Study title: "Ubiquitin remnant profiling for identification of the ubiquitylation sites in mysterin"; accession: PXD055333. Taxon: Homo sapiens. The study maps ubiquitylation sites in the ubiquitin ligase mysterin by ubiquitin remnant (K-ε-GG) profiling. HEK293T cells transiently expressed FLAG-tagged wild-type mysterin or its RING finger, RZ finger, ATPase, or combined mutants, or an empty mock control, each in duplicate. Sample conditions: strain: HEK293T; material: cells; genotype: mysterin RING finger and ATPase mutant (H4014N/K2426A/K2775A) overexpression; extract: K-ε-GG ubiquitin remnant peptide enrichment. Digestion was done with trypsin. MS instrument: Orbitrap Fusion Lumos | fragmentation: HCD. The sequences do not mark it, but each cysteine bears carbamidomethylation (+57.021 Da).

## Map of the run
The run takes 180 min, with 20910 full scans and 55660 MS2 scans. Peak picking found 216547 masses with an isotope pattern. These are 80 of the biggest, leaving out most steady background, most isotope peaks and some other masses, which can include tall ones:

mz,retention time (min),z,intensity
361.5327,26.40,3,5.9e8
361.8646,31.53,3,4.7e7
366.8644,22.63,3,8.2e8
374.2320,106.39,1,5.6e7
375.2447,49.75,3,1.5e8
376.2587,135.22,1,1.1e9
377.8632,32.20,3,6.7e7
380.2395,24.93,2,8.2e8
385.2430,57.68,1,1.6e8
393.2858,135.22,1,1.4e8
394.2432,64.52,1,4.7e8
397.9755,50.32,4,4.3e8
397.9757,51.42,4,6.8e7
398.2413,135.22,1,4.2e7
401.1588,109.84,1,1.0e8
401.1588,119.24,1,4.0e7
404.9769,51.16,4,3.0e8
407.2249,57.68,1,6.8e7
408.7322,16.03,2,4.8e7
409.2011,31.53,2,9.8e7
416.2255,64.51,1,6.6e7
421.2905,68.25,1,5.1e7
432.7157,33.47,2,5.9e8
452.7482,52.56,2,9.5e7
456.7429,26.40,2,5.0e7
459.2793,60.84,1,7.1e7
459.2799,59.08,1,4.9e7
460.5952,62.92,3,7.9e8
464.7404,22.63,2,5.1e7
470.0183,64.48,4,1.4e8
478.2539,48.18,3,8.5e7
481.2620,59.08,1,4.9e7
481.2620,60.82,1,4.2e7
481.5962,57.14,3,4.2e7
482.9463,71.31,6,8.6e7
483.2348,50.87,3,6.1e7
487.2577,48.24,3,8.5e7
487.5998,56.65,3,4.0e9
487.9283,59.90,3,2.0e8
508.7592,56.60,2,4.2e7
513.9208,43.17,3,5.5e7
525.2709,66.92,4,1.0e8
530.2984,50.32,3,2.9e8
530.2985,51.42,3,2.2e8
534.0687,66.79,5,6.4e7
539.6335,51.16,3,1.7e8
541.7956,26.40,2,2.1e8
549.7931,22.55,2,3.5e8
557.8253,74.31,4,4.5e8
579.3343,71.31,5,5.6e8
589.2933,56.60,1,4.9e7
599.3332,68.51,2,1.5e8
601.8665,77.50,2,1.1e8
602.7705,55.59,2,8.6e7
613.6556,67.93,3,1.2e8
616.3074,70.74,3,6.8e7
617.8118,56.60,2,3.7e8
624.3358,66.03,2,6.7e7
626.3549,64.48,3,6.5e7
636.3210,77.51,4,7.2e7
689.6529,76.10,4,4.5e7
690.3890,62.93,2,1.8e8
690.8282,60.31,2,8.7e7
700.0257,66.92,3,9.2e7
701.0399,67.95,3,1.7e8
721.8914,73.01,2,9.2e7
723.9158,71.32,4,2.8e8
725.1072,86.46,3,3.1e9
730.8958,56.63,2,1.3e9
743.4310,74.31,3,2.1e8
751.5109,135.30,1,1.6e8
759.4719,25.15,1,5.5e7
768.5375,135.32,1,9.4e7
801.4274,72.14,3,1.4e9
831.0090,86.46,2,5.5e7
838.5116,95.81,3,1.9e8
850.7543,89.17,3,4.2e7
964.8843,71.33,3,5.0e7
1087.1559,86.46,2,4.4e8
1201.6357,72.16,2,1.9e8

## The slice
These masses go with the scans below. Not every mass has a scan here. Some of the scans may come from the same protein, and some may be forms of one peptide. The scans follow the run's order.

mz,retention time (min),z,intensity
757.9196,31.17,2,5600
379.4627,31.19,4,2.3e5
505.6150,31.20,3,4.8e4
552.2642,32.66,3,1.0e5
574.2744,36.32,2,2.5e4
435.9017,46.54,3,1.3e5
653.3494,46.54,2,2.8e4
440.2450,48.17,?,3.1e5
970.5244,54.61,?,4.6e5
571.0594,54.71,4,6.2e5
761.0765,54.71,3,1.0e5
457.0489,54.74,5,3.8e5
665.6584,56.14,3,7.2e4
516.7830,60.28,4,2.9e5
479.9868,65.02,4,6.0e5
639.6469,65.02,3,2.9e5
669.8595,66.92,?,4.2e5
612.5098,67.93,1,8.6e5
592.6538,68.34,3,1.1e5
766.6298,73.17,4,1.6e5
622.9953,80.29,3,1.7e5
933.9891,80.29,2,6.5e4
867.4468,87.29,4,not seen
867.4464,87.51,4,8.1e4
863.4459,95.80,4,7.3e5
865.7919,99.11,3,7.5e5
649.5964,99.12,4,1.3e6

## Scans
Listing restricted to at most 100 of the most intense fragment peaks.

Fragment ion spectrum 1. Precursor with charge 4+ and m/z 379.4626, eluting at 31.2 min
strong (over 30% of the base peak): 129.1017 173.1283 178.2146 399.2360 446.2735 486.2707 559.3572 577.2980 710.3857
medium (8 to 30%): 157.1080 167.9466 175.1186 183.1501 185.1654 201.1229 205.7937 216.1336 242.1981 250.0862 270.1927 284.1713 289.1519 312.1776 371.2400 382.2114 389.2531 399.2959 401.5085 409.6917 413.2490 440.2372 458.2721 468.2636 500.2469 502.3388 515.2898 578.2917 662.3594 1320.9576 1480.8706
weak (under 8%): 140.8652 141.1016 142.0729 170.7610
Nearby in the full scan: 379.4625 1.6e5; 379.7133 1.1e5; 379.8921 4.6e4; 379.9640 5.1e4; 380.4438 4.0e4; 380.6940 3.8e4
Fragment assignments: 175.12 [y1 +R] | 312.18 [y2 +H] | 440.24 [y3 +Q] | 577.30 [y4 +H] | 289.15 [y4(2+)] | 515.29 [y7(2+) +PLK(+114.04)] | 270.19 [b2 +RI] | 399.24 [b3 +E] | 486.27 [b4 +S] | 157.11 [y1-18] | 382.21 [b3-17] | 242.20 [a2] | 371.24 [a3] | 458.27 [a4]
Possible identities:
1) RIESPLK(+114.04)HQHR	99%
From: mRNA export factor RAE1 (RAE1, P78406)

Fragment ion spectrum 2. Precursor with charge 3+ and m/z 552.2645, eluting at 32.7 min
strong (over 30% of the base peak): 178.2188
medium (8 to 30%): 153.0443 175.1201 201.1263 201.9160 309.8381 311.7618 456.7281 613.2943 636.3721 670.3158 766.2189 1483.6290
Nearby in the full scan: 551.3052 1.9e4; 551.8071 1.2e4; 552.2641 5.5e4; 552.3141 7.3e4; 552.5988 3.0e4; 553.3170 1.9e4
Fragment assignments: 175.12 [y1 +R] | 613.29 [y5] | 670.32 [y6 +G] | 456.73 [y7(2+) +K(+114.04)] | 201.13 [b2 +LS]
Possible identities:
1) LSNQGDQK(+114.04)GSTYSR	90%
From: F-box only protein 5 (FBXO5, Q9UKT4)

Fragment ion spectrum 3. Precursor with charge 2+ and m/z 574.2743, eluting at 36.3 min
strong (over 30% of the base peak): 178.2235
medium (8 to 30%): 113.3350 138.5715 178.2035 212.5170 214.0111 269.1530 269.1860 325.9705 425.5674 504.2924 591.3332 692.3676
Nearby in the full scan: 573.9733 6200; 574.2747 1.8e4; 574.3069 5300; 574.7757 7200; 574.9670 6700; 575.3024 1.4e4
Fragment assignments: 591.33 [y4] | 692.37 [y5 +T]
Possible identities:
1) (-17.03)-QNETTAMK(+114.04)K	75%
2) (-17.03)-QNETTAMKK(+114.04)	15%
The peaks do not settle the modification site.
From: Calcium-binding and coiled-coil domain-containing protein 2 (CALCOCO2, Q13137)

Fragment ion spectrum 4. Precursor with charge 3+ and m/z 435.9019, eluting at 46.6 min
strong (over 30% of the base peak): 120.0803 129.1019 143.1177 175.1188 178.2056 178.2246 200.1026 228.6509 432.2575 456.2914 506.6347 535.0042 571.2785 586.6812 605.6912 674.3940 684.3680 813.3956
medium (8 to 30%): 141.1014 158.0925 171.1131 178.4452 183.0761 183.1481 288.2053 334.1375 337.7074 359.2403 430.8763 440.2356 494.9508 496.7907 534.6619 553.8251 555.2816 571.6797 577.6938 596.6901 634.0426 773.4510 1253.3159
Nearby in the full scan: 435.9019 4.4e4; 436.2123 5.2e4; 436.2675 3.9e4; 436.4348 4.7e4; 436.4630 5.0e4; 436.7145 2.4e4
Fragment assignments: 175.12 [y1 +R] | 432.26 [y4 +SAV] | 674.39 [y5 +K(+114.04)] | 200.10 [b2 +AQ] | 158.09 [y1-17] | 183.08 [b2-17] | 334.14 [ADF internal] | 120.08 [immonium F]
Possible identities:
1) AQADFVK(+114.04)SAVR	99%
From: Leucine-rich repeat and WD repeat-containing protein 1 (LRWD1, Q9UFC0)

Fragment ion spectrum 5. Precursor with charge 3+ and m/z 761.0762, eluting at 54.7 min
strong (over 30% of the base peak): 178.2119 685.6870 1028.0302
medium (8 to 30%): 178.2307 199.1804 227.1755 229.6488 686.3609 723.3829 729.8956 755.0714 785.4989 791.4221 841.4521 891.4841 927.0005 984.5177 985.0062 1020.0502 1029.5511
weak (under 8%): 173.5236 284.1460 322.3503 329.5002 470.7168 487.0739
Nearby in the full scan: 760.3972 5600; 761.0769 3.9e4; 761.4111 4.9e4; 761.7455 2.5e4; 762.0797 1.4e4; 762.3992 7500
Fragment assignments: 785.50 [y6] | 791.42 [y13(2+)] | 891.48 [y15(2+) +TV] | 927.00 [y16(2+) +A] | 984.52 [y17(2+) +D] | 1028.03 [y18(2+) +S] | 685.69 [y18(3+)] | 723.38 [y19(3+) +L] | 227.18 [b2 +LL] | 199.18 [a2] | 755.07 [precursor-18(3+)]
Possible identities:
1) LLSDATVEKDESHAGK(+114.04)VVLR	85%
2) LLSDATVEK(+114.04)DESHAGKVVLR	5%
The peaks do not settle the modification site.
From: Protein FAM50A (FAM50A, Q14320)

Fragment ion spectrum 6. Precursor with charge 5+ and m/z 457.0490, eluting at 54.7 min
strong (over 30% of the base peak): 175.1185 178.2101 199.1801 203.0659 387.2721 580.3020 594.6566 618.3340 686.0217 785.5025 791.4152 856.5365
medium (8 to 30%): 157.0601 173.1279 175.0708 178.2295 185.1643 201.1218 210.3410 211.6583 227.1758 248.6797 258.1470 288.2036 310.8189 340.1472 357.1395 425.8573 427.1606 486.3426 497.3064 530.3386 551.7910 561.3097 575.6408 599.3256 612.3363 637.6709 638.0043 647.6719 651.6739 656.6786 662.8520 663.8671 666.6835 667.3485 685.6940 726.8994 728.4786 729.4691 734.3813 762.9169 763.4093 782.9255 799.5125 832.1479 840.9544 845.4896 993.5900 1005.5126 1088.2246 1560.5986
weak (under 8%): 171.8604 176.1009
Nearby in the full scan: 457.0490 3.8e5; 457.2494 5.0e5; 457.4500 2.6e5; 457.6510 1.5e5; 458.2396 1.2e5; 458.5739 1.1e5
The same neutral mass as scan 5, at another charge and at about the same time. The peaks in common include that scan's b2, y6, y13(2+) and y18(3+).
Fragment assignments: 175.12 [y1 +R] | 288.20 [y2 +L] | 387.27 [y3 +V] | 486.34 [y4 +V] | 728.48 [y5 +K(+114.04)] | 785.50 [y6 +G] | 856.54 [y7 +A] | 993.59 [y8 +H] | 497.31 [y8(2+)] | 662.85 [y11(2+) +DES] | 726.90 [y12(2+) +K] | 791.42 [y13(2+) +E] | 840.95 [y14(2+) +V] | 594.66 [y15(3+) +T] | 618.33 [y16(3+) +A] | 656.68 [y17(3+) +D] | 685.69 [y18(3+) +S] | 227.18 [b2 +LL] | 199.18 [a2] | 173.13 [LS-28 internal] | 175.07 [SD-28 internal] | 201.12 [LS internal] | 203.07 [SD internal] | 258.15 [EK internal]
Possible identities:
1) LLSDATVEKDESHAGK(+114.04)VVLR	99%
From: Protein FAM50A (FAM50A, Q14320)

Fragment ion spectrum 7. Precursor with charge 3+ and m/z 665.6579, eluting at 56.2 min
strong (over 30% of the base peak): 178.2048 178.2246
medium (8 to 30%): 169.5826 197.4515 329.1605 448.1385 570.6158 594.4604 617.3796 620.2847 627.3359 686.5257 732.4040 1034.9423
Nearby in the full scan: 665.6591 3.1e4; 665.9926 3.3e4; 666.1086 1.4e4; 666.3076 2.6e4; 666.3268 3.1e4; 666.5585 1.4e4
Fragment assignments: 617.38 [y4] | 732.40 [y5 +D] | 627.34 [b5]
Possible identities:
1) KQQELMDENFDLSK(+114.04)R	60%
2) other	40%
From: Calcium-binding and coiled-coil domain-containing protein 2 (CALCOCO2, Q13137), if the peptide is right

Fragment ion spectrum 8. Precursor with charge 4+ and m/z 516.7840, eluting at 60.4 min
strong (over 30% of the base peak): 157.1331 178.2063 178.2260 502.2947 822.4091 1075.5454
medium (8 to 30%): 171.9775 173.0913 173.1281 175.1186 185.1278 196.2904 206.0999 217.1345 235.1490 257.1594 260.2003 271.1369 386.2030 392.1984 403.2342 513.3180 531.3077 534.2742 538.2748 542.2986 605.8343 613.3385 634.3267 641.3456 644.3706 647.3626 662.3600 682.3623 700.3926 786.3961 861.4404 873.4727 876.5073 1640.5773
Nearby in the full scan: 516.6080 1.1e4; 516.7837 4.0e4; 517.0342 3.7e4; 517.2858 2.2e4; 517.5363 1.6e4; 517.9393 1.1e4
Fragment assignments: 403.23 [y3 +QQK] | 502.29 [y4 +V] | 873.47 [y6 +EK(+114.04)] | 1075.55 [y8 +SD] | 538.27 [y8(2+)] | 861.44 [y14(2+)] | 876.51 [b8] | 257.16 [y2-18] | 386.20 [y3-17] | 392.20 [PFF internal] | 534.27 [PFFAA internal] | 647.36 [PFFAAI internal]
Possible identities:
1) ITKPFFAAISDEK(+114.04)VQQK	90%
From: HEAT repeat-containing protein 1 (HEATR1, Q9H583)

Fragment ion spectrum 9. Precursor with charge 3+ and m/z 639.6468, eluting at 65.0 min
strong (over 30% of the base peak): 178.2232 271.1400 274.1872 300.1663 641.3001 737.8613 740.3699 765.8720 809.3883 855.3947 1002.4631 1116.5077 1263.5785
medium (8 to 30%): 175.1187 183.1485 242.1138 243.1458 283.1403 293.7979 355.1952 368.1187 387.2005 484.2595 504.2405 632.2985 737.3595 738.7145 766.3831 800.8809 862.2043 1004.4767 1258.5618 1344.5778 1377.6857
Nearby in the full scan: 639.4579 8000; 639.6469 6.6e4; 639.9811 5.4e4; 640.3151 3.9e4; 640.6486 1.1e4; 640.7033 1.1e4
Fragment assignments: 175.12 [y1 +R] | 274.19 [y2 +V] | 504.24 [y4 +DD] | 641.30 [y5 +H] | 740.37 [y6 +V] | 855.39 [y7 +D] | 1002.46 [y8 +F] | 1116.51 [y9 +N] | 1263.58 [y10 +F] | 737.36 [y12(2+) +PL] | 765.87 [y13(2+) +G] | 809.39 [y14(2+) +S] | 300.17 [b2 +GK(+114.04)] | 387.20 [b3 +S] | 271.14 [b5(2+) +GP] | 800.88 [y14-17(2+)] | 283.14 [b2-17] | 242.11 [SGP internal] | 355.20 [SGPL internal] | 368.12 [HDD internal]
Possible identities:
1) GK(+114.04)SGPLFNFDVHDDVR	99%
From: Protein FAM50A (FAM50A, Q14320)

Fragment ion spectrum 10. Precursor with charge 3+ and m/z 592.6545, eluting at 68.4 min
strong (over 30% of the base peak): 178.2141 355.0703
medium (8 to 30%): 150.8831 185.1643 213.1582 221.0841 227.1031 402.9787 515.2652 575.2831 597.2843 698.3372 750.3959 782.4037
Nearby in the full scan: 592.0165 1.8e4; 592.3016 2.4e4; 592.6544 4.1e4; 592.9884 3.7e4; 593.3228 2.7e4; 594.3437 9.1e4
Fragment assignments: 597.28 [y5] | 698.34 [y6 +T] | 782.40 [y13(2+)] | 213.16 [b2 +VI] | 185.16 [a2]
Possible identities:
1) VIPELNGK(+114.04)LTGM(+15.99)AFR	60%
2) other	40%
From: Glyceraldehyde-3-phosphate dehydrogenase (GAPDH, P04406), if the peptide is right

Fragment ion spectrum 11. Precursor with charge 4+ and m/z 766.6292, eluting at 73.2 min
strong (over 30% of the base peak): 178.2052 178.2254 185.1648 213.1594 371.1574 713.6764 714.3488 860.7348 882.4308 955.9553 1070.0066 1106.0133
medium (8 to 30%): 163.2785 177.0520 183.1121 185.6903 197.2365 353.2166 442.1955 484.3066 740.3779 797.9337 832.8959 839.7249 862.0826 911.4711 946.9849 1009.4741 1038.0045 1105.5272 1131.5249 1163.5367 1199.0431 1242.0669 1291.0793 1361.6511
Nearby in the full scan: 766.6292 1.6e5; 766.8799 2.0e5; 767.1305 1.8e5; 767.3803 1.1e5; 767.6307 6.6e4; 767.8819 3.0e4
Fragment assignments: 1361.65 [y10] | 832.90 [y13(2+) +M(+15.99)GV] | 882.43 [y14(2+) +V] | 955.96 [y15(2+) +F] | 1070.01 [y17(2+) +PM] | 713.68 [y17(3+)] | 1105.53 [y18(2+) +A] | 1242.07 [y21(2+) +SAD] | 860.73 [y22(3+) +P] | 213.16 [b2 +VI] | 484.31 [b5 +ISA] | 1038.00 [y17-64(2+)] | 185.16 [a2] | 371.16 [PSAD internal] | 442.20 [PSADA internal]
Possible identities:
1) VIISAPSADAPMFVM(+15.99)GVNHEK(+114.04)YDNSLK	60%
2) VIISAPSADAPMFVM(+15.99)GVNHEKYDNSLK(+114.04)	30%
The peaks do not settle the modification site.
From: Glyceraldehyde-3-phosphate dehydrogenase (GAPDH, P04406)

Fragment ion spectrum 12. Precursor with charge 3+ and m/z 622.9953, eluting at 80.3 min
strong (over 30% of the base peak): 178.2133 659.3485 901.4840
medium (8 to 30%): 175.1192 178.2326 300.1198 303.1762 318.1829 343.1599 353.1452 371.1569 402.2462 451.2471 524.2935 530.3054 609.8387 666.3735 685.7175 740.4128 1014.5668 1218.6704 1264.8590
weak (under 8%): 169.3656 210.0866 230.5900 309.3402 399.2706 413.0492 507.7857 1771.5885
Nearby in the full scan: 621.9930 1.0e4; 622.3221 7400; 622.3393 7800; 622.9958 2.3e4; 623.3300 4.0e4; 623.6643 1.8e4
Fragment assignments: 175.12 [y1 +R] | 303.18 [y2 +Q] | 402.25 [y3 +V] | 530.31 [y4 +Q] | 659.35 [y5 +E] | 901.48 [y6 +K(+114.04)] | 451.25 [y6(2+)] | 1014.57 [y7 +L] | 507.79 [y7(2+)] | 1218.67 [y9 +GF] | 609.84 [y9(2+)] | 666.37 [y10(2+) +L] | 300.12 [b3-18] | 371.16 [b4-18] | 318.18 [FLG internal]
Possible identities:
1) ESTAFLGFLK(+114.04)EQVQR	99%
From: Autophagy-related protein 9A (ATG9A, Q7Z3C6)

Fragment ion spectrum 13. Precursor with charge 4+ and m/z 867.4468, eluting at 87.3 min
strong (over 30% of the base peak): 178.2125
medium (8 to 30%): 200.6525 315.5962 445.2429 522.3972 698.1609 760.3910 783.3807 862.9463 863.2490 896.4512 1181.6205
Fragment assignments: 445.24 [y5] | 760.39 [y8 +TVD] | 862.95 [y16(2+)] | 783.38 [b7] | 896.45 [b8 +I]
Possible identities:
1) VIHDNFGIVEGLM(+15.99)TTVHAITATQK(+114.04)TVDGPSGK	60%
2) other	40%
From: Glyceraldehyde-3-phosphate dehydrogenase (GAPDH, P04406), if the peptide is right

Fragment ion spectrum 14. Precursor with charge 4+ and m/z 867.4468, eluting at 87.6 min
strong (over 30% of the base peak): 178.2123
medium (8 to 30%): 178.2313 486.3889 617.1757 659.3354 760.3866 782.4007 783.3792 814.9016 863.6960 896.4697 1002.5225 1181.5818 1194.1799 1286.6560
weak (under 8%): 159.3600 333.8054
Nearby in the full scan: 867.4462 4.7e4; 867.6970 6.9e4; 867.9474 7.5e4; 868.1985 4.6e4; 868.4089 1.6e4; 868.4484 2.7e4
Fragment assignments: 659.34 [y7] | 760.39 [y8 +T] | 1002.52 [y9 +K(+114.04)] | 783.38 [b7] | 896.47 [b8 +I] | 1181.58 [b11 +VEG]
Possible identities:
1) VIHDNFGIVEGLM(+15.99)TTVHAITATQK(+114.04)TVDGPSGK	60%
2) other	40%
From: Glyceraldehyde-3-phosphate dehydrogenase (GAPDH, P04406), if the peptide is right

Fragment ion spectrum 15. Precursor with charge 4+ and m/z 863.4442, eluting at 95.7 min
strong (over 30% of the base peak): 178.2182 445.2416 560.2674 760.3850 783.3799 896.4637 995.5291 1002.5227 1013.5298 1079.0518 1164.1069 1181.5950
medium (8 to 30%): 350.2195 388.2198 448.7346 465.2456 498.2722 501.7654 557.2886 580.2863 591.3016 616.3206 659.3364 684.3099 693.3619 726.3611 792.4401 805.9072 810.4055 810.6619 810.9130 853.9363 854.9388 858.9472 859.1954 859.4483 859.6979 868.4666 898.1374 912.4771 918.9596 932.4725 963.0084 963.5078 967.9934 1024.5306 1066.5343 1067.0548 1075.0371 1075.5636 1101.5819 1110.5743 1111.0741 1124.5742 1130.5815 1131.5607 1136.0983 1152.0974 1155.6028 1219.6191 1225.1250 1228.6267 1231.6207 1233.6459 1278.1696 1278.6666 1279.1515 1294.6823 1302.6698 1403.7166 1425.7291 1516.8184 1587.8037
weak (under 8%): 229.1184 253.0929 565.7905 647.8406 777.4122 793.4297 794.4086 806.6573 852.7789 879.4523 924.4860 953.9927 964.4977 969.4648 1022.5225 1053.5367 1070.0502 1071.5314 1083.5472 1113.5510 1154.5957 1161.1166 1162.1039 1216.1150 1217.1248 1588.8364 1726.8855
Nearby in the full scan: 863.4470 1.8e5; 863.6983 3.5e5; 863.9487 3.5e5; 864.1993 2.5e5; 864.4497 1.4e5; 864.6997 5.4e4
Fragment assignments: 388.22 [y4] | 445.24 [y5 +G] | 560.27 [y6 +D] | 659.34 [y7 +V] | 760.39 [y8 +T] | 1002.52 [y9 +K(+114.04)] | 501.77 [y9(2+)] | 1130.58 [y10 +Q] | 565.79 [y10(2+)] | 1231.62 [y11 +T] | 616.32 [y11(2+)] | 1302.67 [y12 +A] | 1403.72 [y13 +T] | 912.48 [y17(2+)] | 963.01 [y18(2+) +T] | 1013.53 [y19(2+) +T] | 1079.05 [y20(2+) +M] | 1164.11 [y22(2+) +GL] | 1228.63 [y23(2+) +E] | 1278.17 [y24(2+) +V] | 810.41 [y30(4+)] | 350.22 [b3 +VIH] | 465.25 [b4 +D] | 726.36 [b6 +NF] | 783.38 [b7 +G] | 896.46 [b8 +I] | 448.73 [b8(2+)] | 995.53 [b9 +V] | 498.27 [b9(2+)] | 1124.57 [b10 +E] | 1181.60 [b11 +G] | 591.30 [b11(2+)] | 1294.68 [b12 +L] | 647.84 [b12(2+)] | 1425.73 [b13 +M] | 1726.89 [b16 +TTV] | 932.47 [b17(2+) +H] | 967.99 [b18(2+) +A] | 1024.53 [b19(2+) +I] | 1110.57 [b21(2+) +TA] | 1225.13 [b23(2+) +TQ] | 964.50 [b26(3+) +K(+114.04)TV] | 1113.55 [y10-17] | 693.36 [y13-18(2+)] | 853.94 [y16-18(2+)] | 953.99 [y18-18(2+)] | 1070.05 [y20-18(2+)] | 1155.60 [y22-17(2+)] | 1219.62 [y23-18(2+)] | 805.91 [b15-17(2+)] | 854.94 [b16-18(2+)] | 1066.53 [b20-17(2+)] | 1101.58 [b21-18(2+)] | 1152.10 [b22-18(2+)] | 1216.12 [b23-18(2+)] | 868.47 [a8] | 858.95 [precursor-18(4+)] | 859.20 [precursor-17(4+)] | 229.12 [VE internal] | 253.09 [HD internal] | 810.66 [y30(4+) iso1] | 810.91 [y30(4+) iso2] | 859.45 [precursor-17(4+) iso1] | 859.70 [precursor-17(4+) iso2] | 963.51 [y18(2+) iso1] | 1111.07 [b21(2+) iso1] | 1278.67 [y24(2+) iso1]
Possible identities:
1) VIHDNFGIVEGLMTTVHAITATQK(+114.04)TVDGPSGK	99%
From: Glyceraldehyde-3-phosphate dehydrogenase (GAPDH, P04406)

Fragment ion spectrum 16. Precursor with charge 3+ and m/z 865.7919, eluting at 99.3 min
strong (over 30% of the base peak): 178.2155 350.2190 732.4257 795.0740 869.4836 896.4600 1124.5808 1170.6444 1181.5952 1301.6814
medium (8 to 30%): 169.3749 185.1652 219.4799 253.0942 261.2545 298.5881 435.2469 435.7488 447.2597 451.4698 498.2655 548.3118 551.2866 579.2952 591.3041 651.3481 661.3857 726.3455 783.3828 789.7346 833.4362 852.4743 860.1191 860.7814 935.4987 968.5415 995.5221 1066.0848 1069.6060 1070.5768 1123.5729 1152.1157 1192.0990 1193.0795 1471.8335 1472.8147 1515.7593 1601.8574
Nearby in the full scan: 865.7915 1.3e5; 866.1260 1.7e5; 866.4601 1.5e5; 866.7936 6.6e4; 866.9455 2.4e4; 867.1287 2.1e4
Against scan 15, the neutral mass is about 855.39 Da lighter. The peaks in common include scan 15's b6, b7, b8, b9, b9(2+), b10, b11 and b11(2+). Shifted by that mass, divided by the ion's charge: that scan's y13 to 548.31 (y5 here), y20(2+) to 651.35 (y12(2+) here).
Fragment assignments: 447.26 [y4] | 548.31 [y5 +T] | 661.39 [y6 +I] | 732.43 [y7 +A] | 869.48 [y8 +H] | 435.25 [y8(2+)] | 968.54 [y9 +V] | 1069.61 [y10 +T] | 1170.64 [y11 +T] | 1301.68 [y12 +M] | 651.35 [y12(2+)] | 935.50 [y18(2+)] | 1066.08 [y20(2+) +NF] | 1123.57 [y21(2+) +D] | 1192.10 [y22(2+) +H] | 795.07 [y22(3+)] | 350.22 [b3 +VIH] | 579.30 [b5 +DN] | 726.35 [b6 +F] | 783.38 [b7 +G] | 896.46 [b8 +I] | 995.52 [b9 +V] | 498.27 [b9(2+)] | 1124.58 [b10 +E] | 1181.60 [b11 +G] | 591.30 [b11(2+)] | 852.47 [y8-17] | 1152.12 [b22-18(2+)] | 185.17 [a2] | 860.12 [precursor-17(3+)] | 253.09 [HD internal] | 435.75 [y8(2+) iso1]
Possible identities:
1) VIHDNFGIVEGLMTTVHAITATQK	99%
From: Glyceraldehyde-3-phosphate dehydrogenase (GAPDH, P04406)

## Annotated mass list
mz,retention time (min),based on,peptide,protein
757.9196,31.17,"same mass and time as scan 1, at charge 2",RIESPLK(+114.04)HQHR,RAE1
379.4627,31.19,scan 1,RIESPLK(+114.04)HQHR,RAE1
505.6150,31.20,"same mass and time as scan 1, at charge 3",RIESPLK(+114.04)HQHR,RAE1
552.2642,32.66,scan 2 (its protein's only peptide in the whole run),LSNQGDQK(+114.04)GSTYSR,FBXO5 (rests on one peptide)
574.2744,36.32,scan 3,(-17.03)-QNETTAMK(+114.04)K (site uncertain),CALCOCO2
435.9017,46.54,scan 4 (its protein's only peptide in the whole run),AQADFVK(+114.04)SAVR,LRWD1 (rests on one peptide)
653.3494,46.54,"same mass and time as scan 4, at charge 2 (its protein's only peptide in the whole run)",AQADFVK(+114.04)SAVR,LRWD1 (rests on one peptide)
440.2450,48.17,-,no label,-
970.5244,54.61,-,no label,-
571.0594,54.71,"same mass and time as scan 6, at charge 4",LLSDATVEKDESHAGK(+114.04)VVLR,FAM50A
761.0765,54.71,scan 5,LLSDATVEKDESHAGK(+114.04)VVLR (site uncertain),FAM50A
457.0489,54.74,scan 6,LLSDATVEKDESHAGK(+114.04)VVLR,FAM50A
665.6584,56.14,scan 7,KQQELMDENFDLSK(+114.04)R (uncertain),"CALCOCO2, if the peptide is right"
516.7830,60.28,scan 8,ITKPFFAAISDEK(+114.04)VQQK,HEATR1
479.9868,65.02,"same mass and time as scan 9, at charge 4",GK(+114.04)SGPLFNFDVHDDVR,FAM50A
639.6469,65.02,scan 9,GK(+114.04)SGPLFNFDVHDDVR,FAM50A
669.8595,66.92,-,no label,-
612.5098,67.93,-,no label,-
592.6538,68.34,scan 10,VIPELNGK(+114.04)LTGM(+15.99)AFR (uncertain),"GAPDH, if the peptide is right"
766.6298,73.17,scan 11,VIISAPSADAPMFVM(+15.99)GVNHEK(+114.04)YDNSLK (site uncertain),GAPDH
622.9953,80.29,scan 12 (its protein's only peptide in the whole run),ESTAFLGFLK(+114.04)EQVQR,ATG9A (rests on one peptide)
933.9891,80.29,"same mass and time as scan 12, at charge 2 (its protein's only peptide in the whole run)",ESTAFLGFLK(+114.04)EQVQR,ATG9A (rests on one peptide)
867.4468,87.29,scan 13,VIHDNFGIVEGLM(+15.99)TTVHAITATQK(+114.04)TVDGPSGK (uncertain),"GAPDH, if the peptide is right"
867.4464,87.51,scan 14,VIHDNFGIVEGLM(+15.99)TTVHAITATQK(+114.04)TVDGPSGK (uncertain),"GAPDH, if the peptide is right"
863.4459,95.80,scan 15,VIHDNFGIVEGLMTTVHAITATQK(+114.04)TVDGPSGK,GAPDH
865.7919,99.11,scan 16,VIHDNFGIVEGLMTTVHAITATQK,GAPDH
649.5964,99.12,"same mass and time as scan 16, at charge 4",VIHDNFGIVEGLMTTVHAITATQK,GAPDH

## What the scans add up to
- Scans 5, 6 and 9: 2 peptides of Protein FAM50A (FAM50A, Q14320). These scans cover residues 274-309 of its 339 residues.
- Scans 11, 15 and 16: 3 peptides of Glyceraldehyde-3-phosphate dehydrogenase (GAPDH, P04406). These scans cover residues 119-145 and 163-194 of its 335 residues. Scans 10, 13 and 14 may belong here too.